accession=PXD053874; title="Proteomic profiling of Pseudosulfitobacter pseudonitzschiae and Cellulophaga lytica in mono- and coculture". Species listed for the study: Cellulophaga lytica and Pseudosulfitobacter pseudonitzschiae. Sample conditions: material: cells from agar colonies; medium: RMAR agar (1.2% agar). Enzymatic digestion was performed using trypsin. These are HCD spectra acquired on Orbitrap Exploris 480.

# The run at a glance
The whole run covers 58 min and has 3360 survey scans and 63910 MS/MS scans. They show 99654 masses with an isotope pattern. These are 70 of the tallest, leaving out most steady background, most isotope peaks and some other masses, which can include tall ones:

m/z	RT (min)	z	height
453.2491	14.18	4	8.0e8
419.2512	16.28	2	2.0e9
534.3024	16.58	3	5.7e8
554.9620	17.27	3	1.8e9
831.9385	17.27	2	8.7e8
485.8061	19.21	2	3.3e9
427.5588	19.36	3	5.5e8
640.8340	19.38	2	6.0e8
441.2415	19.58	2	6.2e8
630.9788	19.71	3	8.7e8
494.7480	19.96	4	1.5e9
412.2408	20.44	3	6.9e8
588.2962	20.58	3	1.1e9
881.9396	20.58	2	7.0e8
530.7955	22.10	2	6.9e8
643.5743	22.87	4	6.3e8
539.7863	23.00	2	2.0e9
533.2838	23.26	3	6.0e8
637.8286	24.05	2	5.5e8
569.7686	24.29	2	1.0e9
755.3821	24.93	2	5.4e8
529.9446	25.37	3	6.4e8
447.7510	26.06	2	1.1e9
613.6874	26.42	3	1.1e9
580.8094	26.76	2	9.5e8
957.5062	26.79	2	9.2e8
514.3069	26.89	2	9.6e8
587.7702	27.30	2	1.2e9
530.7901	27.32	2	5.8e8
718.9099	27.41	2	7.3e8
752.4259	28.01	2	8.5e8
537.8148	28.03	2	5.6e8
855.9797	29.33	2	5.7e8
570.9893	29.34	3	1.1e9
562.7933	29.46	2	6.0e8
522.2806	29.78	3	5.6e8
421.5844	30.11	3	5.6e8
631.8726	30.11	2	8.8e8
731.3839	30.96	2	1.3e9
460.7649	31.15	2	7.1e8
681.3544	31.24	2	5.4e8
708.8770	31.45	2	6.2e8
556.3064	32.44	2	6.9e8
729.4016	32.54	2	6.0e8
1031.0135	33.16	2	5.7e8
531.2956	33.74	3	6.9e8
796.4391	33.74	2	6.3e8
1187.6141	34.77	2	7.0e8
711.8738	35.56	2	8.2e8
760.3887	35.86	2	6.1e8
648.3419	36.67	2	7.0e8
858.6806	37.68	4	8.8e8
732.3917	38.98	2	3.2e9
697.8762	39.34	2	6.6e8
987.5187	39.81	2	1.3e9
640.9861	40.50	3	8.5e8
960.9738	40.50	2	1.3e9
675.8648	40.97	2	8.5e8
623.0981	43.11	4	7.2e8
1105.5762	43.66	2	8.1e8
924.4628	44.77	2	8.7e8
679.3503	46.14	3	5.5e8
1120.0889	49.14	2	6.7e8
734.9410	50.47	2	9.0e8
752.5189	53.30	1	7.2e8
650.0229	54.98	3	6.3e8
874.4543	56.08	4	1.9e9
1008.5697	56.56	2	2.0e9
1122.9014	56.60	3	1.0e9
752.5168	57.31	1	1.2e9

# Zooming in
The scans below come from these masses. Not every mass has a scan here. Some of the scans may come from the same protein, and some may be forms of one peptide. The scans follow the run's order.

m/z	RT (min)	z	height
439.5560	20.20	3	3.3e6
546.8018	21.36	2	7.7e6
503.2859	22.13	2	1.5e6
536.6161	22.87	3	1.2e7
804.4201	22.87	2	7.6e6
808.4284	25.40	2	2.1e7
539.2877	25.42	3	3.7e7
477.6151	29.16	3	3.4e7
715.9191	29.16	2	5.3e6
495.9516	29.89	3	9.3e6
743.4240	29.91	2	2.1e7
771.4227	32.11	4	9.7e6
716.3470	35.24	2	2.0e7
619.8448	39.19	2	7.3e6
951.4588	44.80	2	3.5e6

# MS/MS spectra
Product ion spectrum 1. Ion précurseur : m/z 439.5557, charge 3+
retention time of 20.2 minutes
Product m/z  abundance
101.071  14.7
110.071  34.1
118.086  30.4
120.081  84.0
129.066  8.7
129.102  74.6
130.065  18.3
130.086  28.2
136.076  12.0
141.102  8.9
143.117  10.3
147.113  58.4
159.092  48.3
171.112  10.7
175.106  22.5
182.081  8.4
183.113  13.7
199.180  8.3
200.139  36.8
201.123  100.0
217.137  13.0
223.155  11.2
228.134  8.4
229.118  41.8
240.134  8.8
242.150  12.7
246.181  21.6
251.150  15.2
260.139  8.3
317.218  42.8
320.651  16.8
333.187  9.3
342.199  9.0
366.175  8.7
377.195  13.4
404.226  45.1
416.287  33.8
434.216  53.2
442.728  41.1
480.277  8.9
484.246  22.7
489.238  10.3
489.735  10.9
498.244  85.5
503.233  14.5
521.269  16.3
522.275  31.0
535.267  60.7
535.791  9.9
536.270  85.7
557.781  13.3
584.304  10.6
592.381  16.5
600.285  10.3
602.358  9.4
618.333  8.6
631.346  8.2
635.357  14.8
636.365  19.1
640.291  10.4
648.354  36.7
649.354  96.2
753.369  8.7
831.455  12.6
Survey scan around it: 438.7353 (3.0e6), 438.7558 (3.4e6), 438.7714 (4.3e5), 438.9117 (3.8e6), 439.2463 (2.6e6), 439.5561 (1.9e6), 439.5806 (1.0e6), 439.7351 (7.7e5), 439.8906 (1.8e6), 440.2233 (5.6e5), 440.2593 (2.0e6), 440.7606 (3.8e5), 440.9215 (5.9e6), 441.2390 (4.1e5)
Assignment: HLDHHLNQFGV
Confidence: 0.99
Source protein: DUF1569 domain-containing protein (Celly_2963, F0RCP8)
Marked peaks: b8²⁺ = 498.24 | Imm-F = 120.08 | b7²⁺ = 434.22 | Imm-H = 110.07 | y1 = 118.09 | y2 = 175.11 | b5²⁺ = 320.65 | b2 = 251.15 | Imm-Q = 101.07 | b4 = 503.23 | b6²⁺ = 377.20 | a2 = 223.16 | b8-NH3²⁺ = 489.74 | b5 = 640.29 | b8-H2O²⁺ = 489.24 | b10²⁺ = 600.29 | b6 = 753.37 | b3 = 366.18
Likely interfering peptide: DIIMATGR [z=2] - b2 = 229.12 | y3 = 333.19 | b3 = 342.20 | y4 = 404.23 | y5 = 535.27

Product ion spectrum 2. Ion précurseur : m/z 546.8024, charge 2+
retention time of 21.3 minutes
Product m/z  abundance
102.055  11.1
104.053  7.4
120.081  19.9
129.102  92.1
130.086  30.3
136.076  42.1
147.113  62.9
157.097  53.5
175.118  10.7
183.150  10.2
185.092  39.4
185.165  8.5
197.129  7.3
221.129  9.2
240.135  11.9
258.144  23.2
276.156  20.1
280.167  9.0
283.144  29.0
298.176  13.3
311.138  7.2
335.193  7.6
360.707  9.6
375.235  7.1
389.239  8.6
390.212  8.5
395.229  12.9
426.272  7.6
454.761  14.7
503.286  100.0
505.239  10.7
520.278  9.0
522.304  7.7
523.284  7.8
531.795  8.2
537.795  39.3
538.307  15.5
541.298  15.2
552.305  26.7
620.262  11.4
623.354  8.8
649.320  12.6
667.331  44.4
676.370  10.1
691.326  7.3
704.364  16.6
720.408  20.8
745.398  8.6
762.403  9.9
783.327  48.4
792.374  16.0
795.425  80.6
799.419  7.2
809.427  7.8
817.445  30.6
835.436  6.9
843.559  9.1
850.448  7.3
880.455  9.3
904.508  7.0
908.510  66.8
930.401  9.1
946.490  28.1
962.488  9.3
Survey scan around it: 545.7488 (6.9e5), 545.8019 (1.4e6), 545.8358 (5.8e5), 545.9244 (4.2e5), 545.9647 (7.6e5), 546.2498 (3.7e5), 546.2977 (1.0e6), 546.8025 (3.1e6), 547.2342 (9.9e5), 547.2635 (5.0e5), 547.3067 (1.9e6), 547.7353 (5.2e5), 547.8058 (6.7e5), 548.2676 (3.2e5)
Assignment: SPLKDYLEK
Confidence: 0.99
Source protein: Two component transcriptional regulator, LytTR family (Celly_2691, F0RAE5)
Marked peaks: y8²⁺ = 503.29 | y1-H2O = 129.10 | y6 = 795.43 | y7 = 908.51 | y1 = 147.11 | a2 = 157.10 | y5 = 667.33 | Imm-Y = 136.08 | b2 = 185.09 | p-H2O²⁺ = 537.80 | b7 = 817.45 | y1-NH3 = 130.09 | b8 = 946.49 | y4 = 552.31 | y2-H2O = 258.14 | y2 = 276.16 | b6 = 704.36 | b5 = 541.30 | y7²⁺ = 454.76 | b3 = 298.18 | y5-H2O = 649.32 | Imm-E = 102.06 | a6 = 676.37 | b3-H2O = 280.17 | internal LKDY = 520.28 | y3 = 389.24 | b5-H2O = 523.28 | b4 = 426.27

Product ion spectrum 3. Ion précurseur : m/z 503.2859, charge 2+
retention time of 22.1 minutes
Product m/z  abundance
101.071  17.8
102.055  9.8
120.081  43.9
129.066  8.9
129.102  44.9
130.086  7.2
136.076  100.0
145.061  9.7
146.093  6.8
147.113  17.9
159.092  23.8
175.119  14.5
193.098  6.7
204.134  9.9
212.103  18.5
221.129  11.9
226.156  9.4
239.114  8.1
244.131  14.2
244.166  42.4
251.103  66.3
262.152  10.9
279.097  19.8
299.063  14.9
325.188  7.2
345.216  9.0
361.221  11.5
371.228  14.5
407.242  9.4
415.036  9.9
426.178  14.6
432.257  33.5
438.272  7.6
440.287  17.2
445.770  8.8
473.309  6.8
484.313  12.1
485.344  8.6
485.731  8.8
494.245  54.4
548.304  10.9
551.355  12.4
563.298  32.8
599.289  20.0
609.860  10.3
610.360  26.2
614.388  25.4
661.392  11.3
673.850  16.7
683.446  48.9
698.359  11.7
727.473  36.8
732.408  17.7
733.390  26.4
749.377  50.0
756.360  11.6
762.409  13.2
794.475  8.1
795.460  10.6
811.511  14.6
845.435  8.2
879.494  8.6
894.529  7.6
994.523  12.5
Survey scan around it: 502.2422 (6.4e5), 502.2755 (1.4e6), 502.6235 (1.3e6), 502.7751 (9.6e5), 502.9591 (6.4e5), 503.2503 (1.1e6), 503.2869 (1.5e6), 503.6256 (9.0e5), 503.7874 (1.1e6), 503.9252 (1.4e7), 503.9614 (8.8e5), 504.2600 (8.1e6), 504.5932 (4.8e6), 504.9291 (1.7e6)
Assignment: DYLEKLPK
Confidence: 0.99
Source protein: Two component transcriptional regulator, LytTR family (Celly_2691, F0RAE5)
Marked peaks: Imm-Y = 136.08 | a2 = 251.10 | y1-H2O = 129.10 | y2 = 244.17 | y6 = 727.47 | y5 = 614.39 | b2 = 279.10 | y1 = 147.11 | internal LEK = 371.23 | b6 = 762.41 | internal LEKL = 484.31 | Imm-E = 102.06 | y2-H2O = 226.16 | y7²⁺ = 445.77 | y4 = 485.34 | y1-NH3 = 130.09
Likely interfering peptide: QQWMAVSR [z=2] - y1 = 175.12 | y2 = 262.15 | y3 = 361.22 | y4 = 432.26 | y5 = 563.30 | y6 = 749.38

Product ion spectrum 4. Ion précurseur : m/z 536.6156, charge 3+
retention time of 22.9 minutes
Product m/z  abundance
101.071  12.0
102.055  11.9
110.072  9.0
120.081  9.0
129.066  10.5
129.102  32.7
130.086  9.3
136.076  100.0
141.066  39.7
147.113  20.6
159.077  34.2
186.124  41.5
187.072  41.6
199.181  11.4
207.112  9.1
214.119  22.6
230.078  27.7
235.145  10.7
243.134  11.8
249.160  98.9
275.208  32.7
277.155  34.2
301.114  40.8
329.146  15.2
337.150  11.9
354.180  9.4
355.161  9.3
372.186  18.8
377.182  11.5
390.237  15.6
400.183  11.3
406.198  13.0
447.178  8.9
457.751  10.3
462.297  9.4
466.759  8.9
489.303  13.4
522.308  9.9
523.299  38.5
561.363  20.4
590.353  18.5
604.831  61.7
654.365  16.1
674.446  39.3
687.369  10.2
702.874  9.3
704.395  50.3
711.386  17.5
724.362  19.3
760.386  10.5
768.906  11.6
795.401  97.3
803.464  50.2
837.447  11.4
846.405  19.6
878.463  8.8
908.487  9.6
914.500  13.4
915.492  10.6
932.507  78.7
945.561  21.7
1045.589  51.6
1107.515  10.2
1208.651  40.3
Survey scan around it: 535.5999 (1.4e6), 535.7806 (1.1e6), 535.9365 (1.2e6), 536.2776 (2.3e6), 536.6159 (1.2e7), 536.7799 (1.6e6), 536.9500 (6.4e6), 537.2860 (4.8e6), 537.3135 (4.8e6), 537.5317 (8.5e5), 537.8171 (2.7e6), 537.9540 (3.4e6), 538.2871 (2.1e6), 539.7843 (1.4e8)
Assignment: ADNVYLEVNTVDKK
Confidence: 0.99
Source protein: Two component transcriptional regulator, LytTR family (Celly_2691, F0RAE5)
Marked peaks: Imm-Y = 136.08 | internal YL-CO = 249.16 | y8 = 932.51 | y10²⁺ = 604.83 | y9 = 1045.59 | y6 = 704.40 | y7 = 803.46 | b2 = 187.07 | internal NV-CO = 186.12 | b3 = 301.11 | y10 = 1208.65 | y9²⁺ = 523.30 | a2 = 159.08 | internal YL = 277.16 | y1-H2O = 129.10 | y2 = 275.21 | internal DN = 230.08 | internal NV = 214.12 | y1 = 147.11 | a4 = 372.19 | y5 = 590.35 | y12²⁺ = 711.39 | y11²⁺ = 654.37 | y3 = 390.24 | internal DNV = 329.15 | y8-H2O = 914.50 | y4 = 489.30 | internal YLE = 406.20 | Imm-E = 102.06 | internal LE = 243.13 | y13²⁺ = 768.91 | internal NVY = 377.18 | b4 = 400.18 | y13-NH3²⁺ = 760.39 | y8-H2O²⁺ = 457.75 | y6-NH3 = 687.37 | y12-NH3²⁺ = 702.87 | y1-NH3 = 130.09 | y8²⁺ = 466.76

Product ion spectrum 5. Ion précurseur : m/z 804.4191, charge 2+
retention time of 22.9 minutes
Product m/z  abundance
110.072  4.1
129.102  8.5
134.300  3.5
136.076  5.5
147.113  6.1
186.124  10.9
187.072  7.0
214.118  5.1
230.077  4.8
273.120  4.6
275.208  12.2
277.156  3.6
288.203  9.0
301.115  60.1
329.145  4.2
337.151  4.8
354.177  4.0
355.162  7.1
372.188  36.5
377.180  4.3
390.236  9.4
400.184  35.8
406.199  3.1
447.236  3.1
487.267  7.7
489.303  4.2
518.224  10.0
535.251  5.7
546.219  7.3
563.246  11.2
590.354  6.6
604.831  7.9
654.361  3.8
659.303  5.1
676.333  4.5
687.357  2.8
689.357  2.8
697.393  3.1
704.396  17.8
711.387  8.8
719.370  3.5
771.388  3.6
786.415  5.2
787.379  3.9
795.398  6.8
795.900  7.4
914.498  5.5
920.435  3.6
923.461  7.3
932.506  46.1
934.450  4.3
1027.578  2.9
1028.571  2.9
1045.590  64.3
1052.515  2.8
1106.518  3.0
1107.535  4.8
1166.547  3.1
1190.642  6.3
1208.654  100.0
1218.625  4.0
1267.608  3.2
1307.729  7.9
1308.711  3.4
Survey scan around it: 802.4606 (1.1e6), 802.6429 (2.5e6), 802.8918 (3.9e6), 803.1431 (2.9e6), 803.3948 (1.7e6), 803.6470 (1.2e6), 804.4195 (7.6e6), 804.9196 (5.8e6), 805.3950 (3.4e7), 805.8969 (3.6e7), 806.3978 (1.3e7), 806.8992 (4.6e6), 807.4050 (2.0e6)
The same neutral mass as scan 4, in a different charge state and at about the same time. Shared peaks include scan 4's y5, y6, y8, y9, y10, y10²⁺, y11²⁺ and y12²⁺.
Assignment: ADNVYLEVNTVDKK
Confidence: 0.99
Source protein: Two component transcriptional regulator, LytTR family (Celly_2691, F0RAE5)
Marked peaks: y10 = 1208.65 | y9 = 1045.59 | b3 = 301.12 | y8 = 932.51 | a4 = 372.19 | b4 = 400.18 | y6 = 704.40 | y2 = 275.21 | b5 = 563.25 | internal NV-CO = 186.12 | y3 = 390.24 | y12²⁺ = 711.39 | y1-H2O = 129.10 | y10²⁺ = 604.83 | y11 = 1307.73 | p-NH3²⁺ = 795.90 | b5-NH3 = 546.22 | b2 = 187.07 | y5 = 590.35 | y10-H2O = 1190.64 | y1 = 147.11 | a5 = 535.25 | Imm-Y = 136.08 | y8-H2O = 914.50 | b6-NH3 = 659.30 | internal NV = 214.12 | internal DN = 230.08 | a3 = 273.12 | b6 = 676.33 | internal NVY = 377.18 | y4 = 489.30 | internal DNV = 329.15 | y11²⁺ = 654.36 | internal YL = 277.16 | internal YLE = 406.20 | y9-NH3 = 1028.57 | y9-H2O = 1027.58

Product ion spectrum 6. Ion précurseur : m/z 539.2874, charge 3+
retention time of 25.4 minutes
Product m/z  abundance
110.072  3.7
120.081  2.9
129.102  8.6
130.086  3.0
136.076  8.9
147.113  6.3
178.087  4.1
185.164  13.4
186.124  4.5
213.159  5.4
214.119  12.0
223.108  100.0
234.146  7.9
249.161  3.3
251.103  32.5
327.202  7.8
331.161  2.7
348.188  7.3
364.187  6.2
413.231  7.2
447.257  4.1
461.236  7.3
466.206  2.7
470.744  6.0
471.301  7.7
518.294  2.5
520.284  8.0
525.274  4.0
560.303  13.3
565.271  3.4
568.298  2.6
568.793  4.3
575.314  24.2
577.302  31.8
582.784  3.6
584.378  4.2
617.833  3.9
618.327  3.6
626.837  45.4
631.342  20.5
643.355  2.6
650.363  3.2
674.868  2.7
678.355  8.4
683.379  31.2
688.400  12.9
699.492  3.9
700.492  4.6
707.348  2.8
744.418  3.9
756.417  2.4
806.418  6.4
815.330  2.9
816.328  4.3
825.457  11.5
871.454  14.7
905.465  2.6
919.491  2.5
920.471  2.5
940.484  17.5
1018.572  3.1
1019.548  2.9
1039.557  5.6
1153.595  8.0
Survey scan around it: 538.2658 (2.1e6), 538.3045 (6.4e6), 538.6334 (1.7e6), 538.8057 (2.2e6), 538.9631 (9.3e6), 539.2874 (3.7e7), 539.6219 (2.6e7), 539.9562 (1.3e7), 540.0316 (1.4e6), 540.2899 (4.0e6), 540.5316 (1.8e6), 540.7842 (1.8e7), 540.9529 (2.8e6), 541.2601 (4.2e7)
Assignment: SYIVNVDHIGAVNSK
Confidence: 0.99
Source protein: Two component transcriptional regulator, LytTR family (Celly_2691, F0RAE5)
Marked peaks: a2 = 223.11 | y12²⁺ = 626.84 | b2 = 251.10 | b5 = 577.30 | y13²⁺ = 683.38 | y6 = 575.31 | y9 = 940.48 | internal IV-CO = 185.16 | y7 = 688.40 | internal VN = 214.12 | y8 = 825.46 | Imm-Y = 136.08 | y1-H2O = 129.10 | y10²⁺ = 520.28 | y11 = 1153.60 | y2 = 234.15 | internal IVN = 327.20 | y3 = 348.19 | y8²⁺ = 413.23 | y1 = 147.11 | b3 = 364.19 | y9²⁺ = 470.74 | y10 = 1039.56 | internal IV = 213.16 | internal VN-CO = 186.12 | y11-NH3²⁺ = 568.79 | y4 = 447.26 | y12-H2O²⁺ = 617.83 | Imm-H = 110.07 | y12-NH3²⁺ = 618.33 | y1-NH3 = 130.09 | internal NVDH = 466.21 | y13-NH3²⁺ = 674.87 | y3-NH3 = 331.16 | y11-H2O²⁺ = 568.30 | y5 = 518.29
Likely interfering peptide: KTAGILGDDLAVNAEK [z=3] - y4 = 461.24 | y5 = 560.30 | b6 = 584.38 | y6 = 631.34 | b9 = 871.45

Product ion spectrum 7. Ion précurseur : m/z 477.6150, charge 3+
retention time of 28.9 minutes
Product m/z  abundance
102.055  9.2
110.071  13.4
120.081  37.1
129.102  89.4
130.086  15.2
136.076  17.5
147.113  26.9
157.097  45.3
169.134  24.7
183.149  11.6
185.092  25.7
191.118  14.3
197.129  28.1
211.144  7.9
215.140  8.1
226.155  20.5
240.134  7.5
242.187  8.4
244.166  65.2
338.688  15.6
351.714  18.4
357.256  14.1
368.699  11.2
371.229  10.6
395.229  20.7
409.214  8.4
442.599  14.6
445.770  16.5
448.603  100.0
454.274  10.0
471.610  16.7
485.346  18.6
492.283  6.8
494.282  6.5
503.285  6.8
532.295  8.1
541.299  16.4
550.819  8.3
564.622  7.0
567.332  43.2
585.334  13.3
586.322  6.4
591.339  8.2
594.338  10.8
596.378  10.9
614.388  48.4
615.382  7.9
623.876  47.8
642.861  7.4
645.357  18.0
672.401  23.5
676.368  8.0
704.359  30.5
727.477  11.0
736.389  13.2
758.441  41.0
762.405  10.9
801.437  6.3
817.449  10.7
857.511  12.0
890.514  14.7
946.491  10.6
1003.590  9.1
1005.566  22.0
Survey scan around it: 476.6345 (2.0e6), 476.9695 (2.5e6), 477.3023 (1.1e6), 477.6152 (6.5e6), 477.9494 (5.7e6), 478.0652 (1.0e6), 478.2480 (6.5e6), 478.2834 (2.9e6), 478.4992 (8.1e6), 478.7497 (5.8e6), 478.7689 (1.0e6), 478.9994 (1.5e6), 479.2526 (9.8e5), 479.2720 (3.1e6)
Relative to scan 2, this peptide measures about 338.23 Da heavier. The peaks in common include that scan's b2, b5, b6, b7, b8 and y1. Shifted by that mass, divided by the ion's charge: that scan's y2 to 614.39 (y5 here), y3 to 727.48 (y6 here), y5 to 1005.57 (y8 here), y7²⁺ to 623.88 (y10²⁺ here), y8²⁺ to 672.40 (y11²⁺ here).
Assignment: SPLKDYLEKLPK
Confidence: 0.99
Source protein: Two component transcriptional regulator, LytTR family (Celly_2691, F0RAE5)
Marked peaks: y11³⁺ = 448.60 | y1-H2O = 129.10 | y2 = 244.17 | y5 = 614.39 | y10²⁺ = 623.88 | a2 = 157.10 | y9²⁺ = 567.33 | b6 = 704.36 | y1 = 147.11 | b2 = 185.09 | y11²⁺ = 672.40 | y8 = 1005.57 | y2-H2O = 226.16 | y4 = 485.35 | Imm-Y = 136.08 | p-H2O³⁺ = 471.61 | y7²⁺ = 445.77 | b5 = 541.30 | y1-NH3 = 130.09 | b10-H2O²⁺ = 585.33 | internal PL-CO = 183.15 | y6 = 727.48 | y5-H2O = 596.38 | b10²⁺ = 594.34 | b7 = 817.45 | internal LEK = 371.23 | b8 = 946.49 | Imm-E = 102.06 | internal LK = 242.19 | a6 = 676.37 | internal PL = 211.14 | b11²⁺ = 642.86 | y8²⁺ = 503.29 | y8-H2O²⁺ = 494.28

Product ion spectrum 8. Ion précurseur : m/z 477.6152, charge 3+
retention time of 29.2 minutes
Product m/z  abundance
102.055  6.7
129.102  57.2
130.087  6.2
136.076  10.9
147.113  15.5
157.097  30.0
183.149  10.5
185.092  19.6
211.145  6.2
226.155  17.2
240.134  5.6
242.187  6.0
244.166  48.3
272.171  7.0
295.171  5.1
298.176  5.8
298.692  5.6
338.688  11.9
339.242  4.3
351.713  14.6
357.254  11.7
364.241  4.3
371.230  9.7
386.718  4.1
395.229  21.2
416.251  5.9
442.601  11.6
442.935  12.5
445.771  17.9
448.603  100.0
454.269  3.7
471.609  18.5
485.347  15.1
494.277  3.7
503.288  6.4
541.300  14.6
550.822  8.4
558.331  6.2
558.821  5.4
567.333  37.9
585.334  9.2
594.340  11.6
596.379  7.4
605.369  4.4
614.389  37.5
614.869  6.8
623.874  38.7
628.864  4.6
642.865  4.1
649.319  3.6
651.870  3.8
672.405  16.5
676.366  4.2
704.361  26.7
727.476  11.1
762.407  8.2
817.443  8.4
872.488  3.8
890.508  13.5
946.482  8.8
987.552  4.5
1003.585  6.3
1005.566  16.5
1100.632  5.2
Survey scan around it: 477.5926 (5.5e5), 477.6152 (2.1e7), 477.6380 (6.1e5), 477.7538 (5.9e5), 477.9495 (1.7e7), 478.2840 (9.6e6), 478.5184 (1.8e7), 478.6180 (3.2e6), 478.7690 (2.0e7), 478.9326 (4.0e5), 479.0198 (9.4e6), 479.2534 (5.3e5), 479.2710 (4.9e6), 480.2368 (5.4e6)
The same precursor as scan 7 and at about the same time. Shared peaks include scan 7's y6, y7²⁺, y8, y8²⁺, y9²⁺, y10²⁺, y11²⁺ and y11³⁺.
Assignment: SPLKDYLEKLPK
Confidence: 0.99
Source protein: Two component transcriptional regulator, LytTR family (Celly_2691, F0RAE5)
Marked peaks: y11³⁺ = 448.60 | y1-H2O = 129.10 | y2 = 244.17 | y10²⁺ = 623.87 | y9²⁺ = 567.33 | y5 = 614.39 | a2 = 157.10 | b6 = 704.36 | b2 = 185.09 | p-H2O³⁺ = 471.61 | y7²⁺ = 445.77 | y2-H2O = 226.16 | y11²⁺ = 672.41 | y8 = 1005.57 | y1 = 147.11 | y4 = 485.35 | b5 = 541.30 | y3 = 357.25 | b10²⁺ = 594.34 | y6 = 727.48 | Imm-Y = 136.08 | internal PL-CO = 183.15 | internal LEK = 371.23 | b10-H2O²⁺ = 585.33 | b8 = 946.48 | b7 = 817.44 | y5-H2O = 596.38 | y10-H2O²⁺ = 614.87 | Imm-E = 102.06 | y8²⁺ = 503.29 | y1-NH3 = 130.09 | internal PL = 211.15 | y9-H2O²⁺ = 558.33 | internal LK = 242.19 | y10³⁺ = 416.25 | b3 = 298.18 | y5-H2O²⁺ = 298.69 | y9-NH3²⁺ = 558.82 | y8-H2O = 987.55 | y3-H2O = 339.24 | y6²⁺ = 364.24 | a6 = 676.37 | b11²⁺ = 642.87 | internal PLKD = 454.27 | y8-H2O²⁺ = 494.28

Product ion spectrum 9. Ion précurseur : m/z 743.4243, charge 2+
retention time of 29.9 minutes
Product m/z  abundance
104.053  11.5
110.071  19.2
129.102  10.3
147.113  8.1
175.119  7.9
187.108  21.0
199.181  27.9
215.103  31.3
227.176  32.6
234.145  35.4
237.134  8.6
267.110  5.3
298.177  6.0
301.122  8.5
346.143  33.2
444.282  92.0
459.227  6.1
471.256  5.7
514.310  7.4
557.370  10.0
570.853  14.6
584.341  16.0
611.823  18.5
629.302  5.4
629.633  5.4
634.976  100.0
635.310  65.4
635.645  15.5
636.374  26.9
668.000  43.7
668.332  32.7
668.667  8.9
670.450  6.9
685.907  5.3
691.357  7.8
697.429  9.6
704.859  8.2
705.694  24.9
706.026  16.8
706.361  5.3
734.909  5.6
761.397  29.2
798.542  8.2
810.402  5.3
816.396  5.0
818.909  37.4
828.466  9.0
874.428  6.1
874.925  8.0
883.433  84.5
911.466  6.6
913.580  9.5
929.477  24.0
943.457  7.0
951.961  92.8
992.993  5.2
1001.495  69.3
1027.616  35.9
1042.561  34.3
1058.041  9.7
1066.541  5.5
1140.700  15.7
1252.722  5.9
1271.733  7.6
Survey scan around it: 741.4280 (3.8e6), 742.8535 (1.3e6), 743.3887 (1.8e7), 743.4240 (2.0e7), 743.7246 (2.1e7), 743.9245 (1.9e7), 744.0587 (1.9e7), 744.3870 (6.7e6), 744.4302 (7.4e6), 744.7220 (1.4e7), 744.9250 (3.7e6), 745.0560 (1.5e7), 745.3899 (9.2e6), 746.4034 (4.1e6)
Assignment: DVMINDKLIPISK
Confidence: 0.99
Source protein: Two component transcriptional regulator, LytTR family (Celly_2691, F0RAE5)
Marked peaks: y4 = 444.28 | y9 = 1027.62 | y2 = 234.15 | b9 = 1042.56 | b3 = 346.14 | b2 = 215.10 | y11²⁺ = 636.37 | b8 = 929.48 | a2 = 187.11 | y10 = 1140.70 | y10²⁺ = 570.85 | Imm-M = 104.05 | y1-H2O = 129.10 | y5 = 557.37 | y8 = 913.58 | y7 = 798.54 | y1 = 147.11 | y11 = 1271.73 | y9²⁺ = 514.31 | y6 = 670.45 | b8-H2O = 911.47 | b4 = 459.23 | internal PIS = 298.18 | internal INDK = 471.26 | p-NH3²⁺ = 734.91 | y12²⁺ = 685.91 | b7 = 816.40

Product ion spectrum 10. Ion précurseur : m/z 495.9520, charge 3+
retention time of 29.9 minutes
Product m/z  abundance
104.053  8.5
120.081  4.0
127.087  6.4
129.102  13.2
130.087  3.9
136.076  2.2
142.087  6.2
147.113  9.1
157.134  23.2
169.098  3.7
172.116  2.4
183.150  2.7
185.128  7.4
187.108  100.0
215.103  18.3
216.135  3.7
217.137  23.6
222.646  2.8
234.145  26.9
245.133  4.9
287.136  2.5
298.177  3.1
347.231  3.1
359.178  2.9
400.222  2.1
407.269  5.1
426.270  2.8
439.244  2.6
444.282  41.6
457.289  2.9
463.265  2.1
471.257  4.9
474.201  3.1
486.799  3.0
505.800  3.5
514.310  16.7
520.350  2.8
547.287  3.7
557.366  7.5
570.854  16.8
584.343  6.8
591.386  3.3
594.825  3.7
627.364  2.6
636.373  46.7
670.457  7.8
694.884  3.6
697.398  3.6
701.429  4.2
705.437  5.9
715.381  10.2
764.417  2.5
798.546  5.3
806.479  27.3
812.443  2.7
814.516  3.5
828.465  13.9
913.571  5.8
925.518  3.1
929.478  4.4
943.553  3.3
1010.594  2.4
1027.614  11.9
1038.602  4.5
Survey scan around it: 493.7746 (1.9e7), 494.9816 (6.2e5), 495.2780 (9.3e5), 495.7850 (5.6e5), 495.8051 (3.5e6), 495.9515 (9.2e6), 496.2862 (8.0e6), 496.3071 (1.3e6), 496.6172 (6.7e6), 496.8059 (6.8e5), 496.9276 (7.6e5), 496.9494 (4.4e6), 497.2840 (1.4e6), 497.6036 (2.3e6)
Same neutral mass as scan 9, in a different charge state and at about the same time. Shared peaks include scan 9's y5, y6, y7, y8, y9, y9²⁺, y10²⁺ and y11²⁺.
Assignment: DVMINDKLIPISK
Confidence: 0.99
Source protein: Two component transcriptional regulator, LytTR family (Celly_2691, F0RAE5)
Marked peaks: a2 = 187.11 | y11²⁺ = 636.37 | y4 = 444.28 | y2 = 234.15 | internal MI-CO = 217.14 | b2 = 215.10 | y10²⁺ = 570.85 | y9²⁺ = 514.31 | y1-H2O = 129.10 | y9 = 1027.61 | y1 = 147.11 | Imm-M = 104.05 | y6 = 670.46 | y5 = 557.37 | y8 = 913.57 | y7 = 798.55 | internal MI = 245.13 | internal INDK = 471.26 | b8 = 929.48 | y1-NH3 = 130.09 | y2-H2O = 216.14 | y9-NH3²⁺ = 505.80 | internal PIS = 298.18 | y3 = 347.23 | internal MIND = 474.20 | internal MIN = 359.18 | y8²⁺ = 457.29 | y4-H2O = 426.27 | y4²⁺ = 222.65 | y11-H2O²⁺ = 627.36 | y9-NH3 = 1010.59

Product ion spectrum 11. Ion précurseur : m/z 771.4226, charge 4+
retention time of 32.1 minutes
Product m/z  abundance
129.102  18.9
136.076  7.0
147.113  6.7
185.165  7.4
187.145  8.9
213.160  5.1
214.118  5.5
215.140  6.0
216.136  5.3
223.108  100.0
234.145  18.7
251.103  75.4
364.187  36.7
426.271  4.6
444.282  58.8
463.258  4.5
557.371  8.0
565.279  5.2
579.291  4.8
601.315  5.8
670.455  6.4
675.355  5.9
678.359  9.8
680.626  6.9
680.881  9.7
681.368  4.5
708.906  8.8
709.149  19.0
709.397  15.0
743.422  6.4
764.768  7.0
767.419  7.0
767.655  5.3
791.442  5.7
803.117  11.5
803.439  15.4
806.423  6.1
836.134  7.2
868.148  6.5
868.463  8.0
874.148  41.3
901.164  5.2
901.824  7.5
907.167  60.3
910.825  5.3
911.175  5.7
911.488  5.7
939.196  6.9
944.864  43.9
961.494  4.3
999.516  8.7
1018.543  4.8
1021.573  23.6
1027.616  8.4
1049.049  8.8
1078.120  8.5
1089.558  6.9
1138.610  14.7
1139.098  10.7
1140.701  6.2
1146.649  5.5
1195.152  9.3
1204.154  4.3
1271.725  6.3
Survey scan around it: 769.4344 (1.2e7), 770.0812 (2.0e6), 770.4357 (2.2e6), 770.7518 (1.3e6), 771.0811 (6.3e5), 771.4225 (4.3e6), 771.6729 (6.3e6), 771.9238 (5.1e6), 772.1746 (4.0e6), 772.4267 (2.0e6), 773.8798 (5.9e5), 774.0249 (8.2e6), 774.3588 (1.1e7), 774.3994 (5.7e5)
Against scan 6, the neutral mass is about 1466.82 Da heavier. Shared peaks include scan 6's b2, b3, y1 and y2. Moved by the same mass, divided by the ion's charge: scan 6's y8²⁺ to 1146.65 (y21²⁺ here), y9²⁺ to 1204.15 (y22²⁺ here).
Assignment: SYIVNVDHIGAVNSKDVMINDKLIPISK
Confidence: 0.99
Source protein: Two component transcriptional regulator, LytTR family (Celly_2691, F0RAE5)
Marked peaks: a2 = 223.11 | b2 = 251.10 | y25³⁺ = 907.17 | y4 = 444.28 | y26³⁺ = 944.86 | y24³⁺ = 874.15 | b3 = 364.19 | y19²⁺ = 1021.57 | y1-H2O = 129.10 | y2 = 234.15 | y22³⁺ = 803.12 | y25⁴⁺ iso1 = 680.88 | y22-H2O²⁺ = 1195.15 | y20²⁺ = 1078.12 | y9 = 1027.62 | y5 = 557.37 | internal IV-CO = 185.17 | y23³⁺ = 836.13 | Imm-Y = 136.08 | y21³⁺ = 764.77 | y25⁴⁺ = 680.63 | y1 = 147.11 | y6 = 670.46 | y13²⁺ = 743.42 | y11 = 1271.73 | y10 = 1140.70 | internal VN = 214.12 | y21²⁺ = 1146.65 | y2-H2O = 216.14 | internal IV = 213.16 | y4-H2O = 426.27 | b4 = 463.26 | y22²⁺ = 1204.15

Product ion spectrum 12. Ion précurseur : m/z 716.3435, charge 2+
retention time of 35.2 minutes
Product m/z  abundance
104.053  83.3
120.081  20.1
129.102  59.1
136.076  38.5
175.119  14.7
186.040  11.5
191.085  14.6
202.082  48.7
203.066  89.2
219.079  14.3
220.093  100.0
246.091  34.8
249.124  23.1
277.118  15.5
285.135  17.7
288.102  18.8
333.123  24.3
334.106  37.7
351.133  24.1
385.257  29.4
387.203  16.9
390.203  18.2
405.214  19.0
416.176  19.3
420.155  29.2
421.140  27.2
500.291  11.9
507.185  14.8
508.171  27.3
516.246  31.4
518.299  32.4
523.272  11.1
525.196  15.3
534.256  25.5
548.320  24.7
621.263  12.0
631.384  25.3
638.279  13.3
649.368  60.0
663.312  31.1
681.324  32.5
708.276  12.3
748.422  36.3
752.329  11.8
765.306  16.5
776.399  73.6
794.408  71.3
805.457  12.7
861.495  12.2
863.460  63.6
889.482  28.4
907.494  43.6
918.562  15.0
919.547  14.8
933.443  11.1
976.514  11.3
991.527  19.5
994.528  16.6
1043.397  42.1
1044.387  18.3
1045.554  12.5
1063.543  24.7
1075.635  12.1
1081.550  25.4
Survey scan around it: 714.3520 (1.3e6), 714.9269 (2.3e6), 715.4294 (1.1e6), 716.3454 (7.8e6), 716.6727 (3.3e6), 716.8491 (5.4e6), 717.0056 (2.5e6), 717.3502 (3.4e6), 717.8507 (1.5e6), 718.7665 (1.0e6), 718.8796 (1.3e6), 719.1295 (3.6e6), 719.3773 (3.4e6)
Assignment: EFKEFIISSMNS
Confidence: 0.99
Source protein: Two component transcriptional regulator, LytTR family (Celly_2691, F0RAE5)
Marked peaks: y2 = 220.09 | y2-NH3 = 203.07 | Imm-M = 104.05 | b6-H2O = 776.40 | b6 = 794.41 | y2-H2O = 202.08 | b7 = 907.49 | y3-NH3 = 334.11 | internal MN = 246.09 | b5 = 681.32 | internal KEFI = 518.30 | b4-H2O = 516.25 | b5-H2O = 663.31 | y4-H2O = 420.16 | b7-H2O = 889.48 | y5-NH3 = 508.17 | y4-NH3 = 421.14 | b4 = 534.26 | b9 = 1081.55 | b9-H2O = 1063.54 | y3-H2O = 333.12 | y3 = 351.13 | a2 = 249.12 | Imm-F = 120.08 | b3 = 405.21 | internal EFI = 390.20 | b3-H2O = 387.20 | b8 = 994.53 | b2 = 277.12 | y5 = 525.20 | y5-H2O = 507.19 | internal SM-CO = 191.09 | internal SM = 219.08 | y6 = 638.28 | b8-H2O = 976.51

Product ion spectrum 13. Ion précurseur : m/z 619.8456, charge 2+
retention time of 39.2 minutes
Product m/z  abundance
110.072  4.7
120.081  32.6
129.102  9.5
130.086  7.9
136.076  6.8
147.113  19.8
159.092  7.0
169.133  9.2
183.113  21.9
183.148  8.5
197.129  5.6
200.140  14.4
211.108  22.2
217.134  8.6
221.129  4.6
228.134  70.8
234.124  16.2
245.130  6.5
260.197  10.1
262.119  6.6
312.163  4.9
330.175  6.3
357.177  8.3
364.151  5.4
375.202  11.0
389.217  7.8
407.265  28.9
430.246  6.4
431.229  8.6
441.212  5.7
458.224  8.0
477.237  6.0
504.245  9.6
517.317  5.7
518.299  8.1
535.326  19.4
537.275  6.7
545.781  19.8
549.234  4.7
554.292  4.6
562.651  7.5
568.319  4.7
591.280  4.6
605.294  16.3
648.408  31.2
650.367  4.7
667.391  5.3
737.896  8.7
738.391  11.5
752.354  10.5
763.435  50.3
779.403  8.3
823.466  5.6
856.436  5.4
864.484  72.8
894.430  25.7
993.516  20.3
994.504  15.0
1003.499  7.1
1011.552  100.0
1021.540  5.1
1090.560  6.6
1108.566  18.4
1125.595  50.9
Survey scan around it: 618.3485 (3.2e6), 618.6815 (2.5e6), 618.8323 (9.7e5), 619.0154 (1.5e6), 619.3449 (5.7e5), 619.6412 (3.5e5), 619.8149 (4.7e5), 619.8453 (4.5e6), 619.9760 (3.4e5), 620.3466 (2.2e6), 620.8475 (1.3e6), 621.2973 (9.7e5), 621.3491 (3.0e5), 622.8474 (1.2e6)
Assignment: INFTDIQFIK
Confidence: 0.99
Source protein: Two component transcriptional regulator, LytTR family (Celly_2691, F0RAE5)
Marked peaks: y8 = 1011.55 | y7 = 864.48 | b2 = 228.13 | y9 = 1125.60 | y6 = 763.44 | Imm-F = 120.08 | y5 = 648.41 | y3 = 407.27 | b2-NH3 = 211.11 | y1 = 147.11 | y4 = 535.33 | y9-NH3 = 1108.57 | internal NF-CO = 234.12 | a2 = 200.14 | b3 = 375.20 | y2 = 260.20 | internal DIQF = 504.25 | y1-H2O = 129.10 | internal DIQ = 357.18 | y4-NH3 = 518.30 | internal TDIQ = 458.22 | y1-NH3 = 130.09 | internal IQF = 389.22 | internal NF = 262.12 | internal FTDI = 477.24 | y4-H2O = 517.32 | internal FTD = 364.15 | b5 = 591.28 | y9-H2O²⁺ = 554.29

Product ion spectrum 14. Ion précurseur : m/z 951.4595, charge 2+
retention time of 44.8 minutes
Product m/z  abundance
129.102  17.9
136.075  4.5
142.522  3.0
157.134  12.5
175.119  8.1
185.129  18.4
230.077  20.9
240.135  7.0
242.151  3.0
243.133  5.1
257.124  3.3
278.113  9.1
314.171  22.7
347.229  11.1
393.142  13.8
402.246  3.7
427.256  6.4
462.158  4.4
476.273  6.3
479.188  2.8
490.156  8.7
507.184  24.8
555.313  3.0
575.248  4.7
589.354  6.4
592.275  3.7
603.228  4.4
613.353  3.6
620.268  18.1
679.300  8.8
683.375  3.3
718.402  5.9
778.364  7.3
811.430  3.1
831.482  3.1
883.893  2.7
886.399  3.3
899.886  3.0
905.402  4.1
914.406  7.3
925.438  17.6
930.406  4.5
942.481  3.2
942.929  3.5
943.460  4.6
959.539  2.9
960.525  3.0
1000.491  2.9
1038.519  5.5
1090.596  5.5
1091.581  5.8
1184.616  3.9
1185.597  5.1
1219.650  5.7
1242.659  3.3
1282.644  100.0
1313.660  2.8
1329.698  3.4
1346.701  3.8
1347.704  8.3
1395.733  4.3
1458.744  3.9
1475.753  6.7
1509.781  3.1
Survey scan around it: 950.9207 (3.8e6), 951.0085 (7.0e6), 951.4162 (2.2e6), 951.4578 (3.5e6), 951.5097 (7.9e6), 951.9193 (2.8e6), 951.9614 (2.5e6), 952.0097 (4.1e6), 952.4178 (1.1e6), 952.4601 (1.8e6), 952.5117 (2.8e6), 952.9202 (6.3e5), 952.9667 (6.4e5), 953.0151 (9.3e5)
Assignment: DNYNIPFIFVTSNSDR
Confidence: 0.99
Source protein: Two component transcriptional regulator, LytTR family (Celly_2691, F0RAE5)
Marked peaks: y11 = 1282.64 | b4 = 507.18 | b2 = 230.08 | b5 = 620.27 | y8 = 925.44 | b3 = 393.14 | internal NY = 278.11 | y6 = 679.30 | b4-NH3 = 490.16 | y1 = 175.12 | y7 = 778.36 | y9 = 1038.52 | y10 = 1185.60 | Imm-Y = 136.08 | y12 = 1395.73 | a5 = 592.28 | y13 = 1509.78 | a4 = 479.19
Likely interfering peptide: ALELQQQMQIELEKLS [z=2] - b2 = 185.13 | b3 = 314.17 | y3 = 347.23 | b4 = 427.26 | y4 = 476.27 | b5 = 555.31 | y5 = 589.35 | b6 = 683.38 | y6 = 718.40 | b7 = 811.43 | y7 = 831.48 | y8 = 959.54 | y11 = 1346.70

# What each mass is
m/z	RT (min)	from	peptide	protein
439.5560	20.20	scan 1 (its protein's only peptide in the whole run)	HLDHHLNQFGV	DUF1569 domain-containing protein (F0RCP8) (rests on one peptide)
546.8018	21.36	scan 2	SPLKDYLEK	Two component transcriptional regulator, LytTR family (F0RAE5)
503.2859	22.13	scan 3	DYLEKLPK	Two component transcriptional regulator, LytTR family (F0RAE5)
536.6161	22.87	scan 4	ADNVYLEVNTVDKK	Two component transcriptional regulator, LytTR family (F0RAE5)
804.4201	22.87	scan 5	ADNVYLEVNTVDKK	Two component transcriptional regulator, LytTR family (F0RAE5)
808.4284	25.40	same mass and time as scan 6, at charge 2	SYIVNVDHIGAVNSK	Two component transcriptional regulator, LytTR family (F0RAE5)
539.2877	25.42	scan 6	SYIVNVDHIGAVNSK	Two component transcriptional regulator, LytTR family (F0RAE5)
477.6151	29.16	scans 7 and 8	SPLKDYLEKLPK	Two component transcriptional regulator, LytTR family (F0RAE5)
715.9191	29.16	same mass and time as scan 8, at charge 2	SPLKDYLEKLPK	Two component transcriptional regulator, LytTR family (F0RAE5)
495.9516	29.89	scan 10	DVMINDKLIPISK	Two component transcriptional regulator, LytTR family (F0RAE5)
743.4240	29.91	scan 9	DVMINDKLIPISK	Two component transcriptional regulator, LytTR family (F0RAE5)
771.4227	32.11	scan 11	SYIVNVDHIGAVNSKDVMINDKLIPISK	Two component transcriptional regulator, LytTR family (F0RAE5)
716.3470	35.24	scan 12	EFKEFIISSMNS	Two component transcriptional regulator, LytTR family (F0RAE5)
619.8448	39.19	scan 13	INFTDIQFIK	Two component transcriptional regulator, LytTR family (F0RAE5)
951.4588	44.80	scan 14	DNYNIPFIFVTSNSDR	Two component transcriptional regulator, LytTR family (F0RAE5)

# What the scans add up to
- Scans 2, 3, 4, 5, 6, 7, 8, 9, 10, 11, 12, 13 and 14: 10 peptides of Two component transcriptional regulator, LytTR family (Celly_2691, F0RAE5). These scans cover residues 74-89, 161-184, 189-200 and 209-248 of its 248 residues.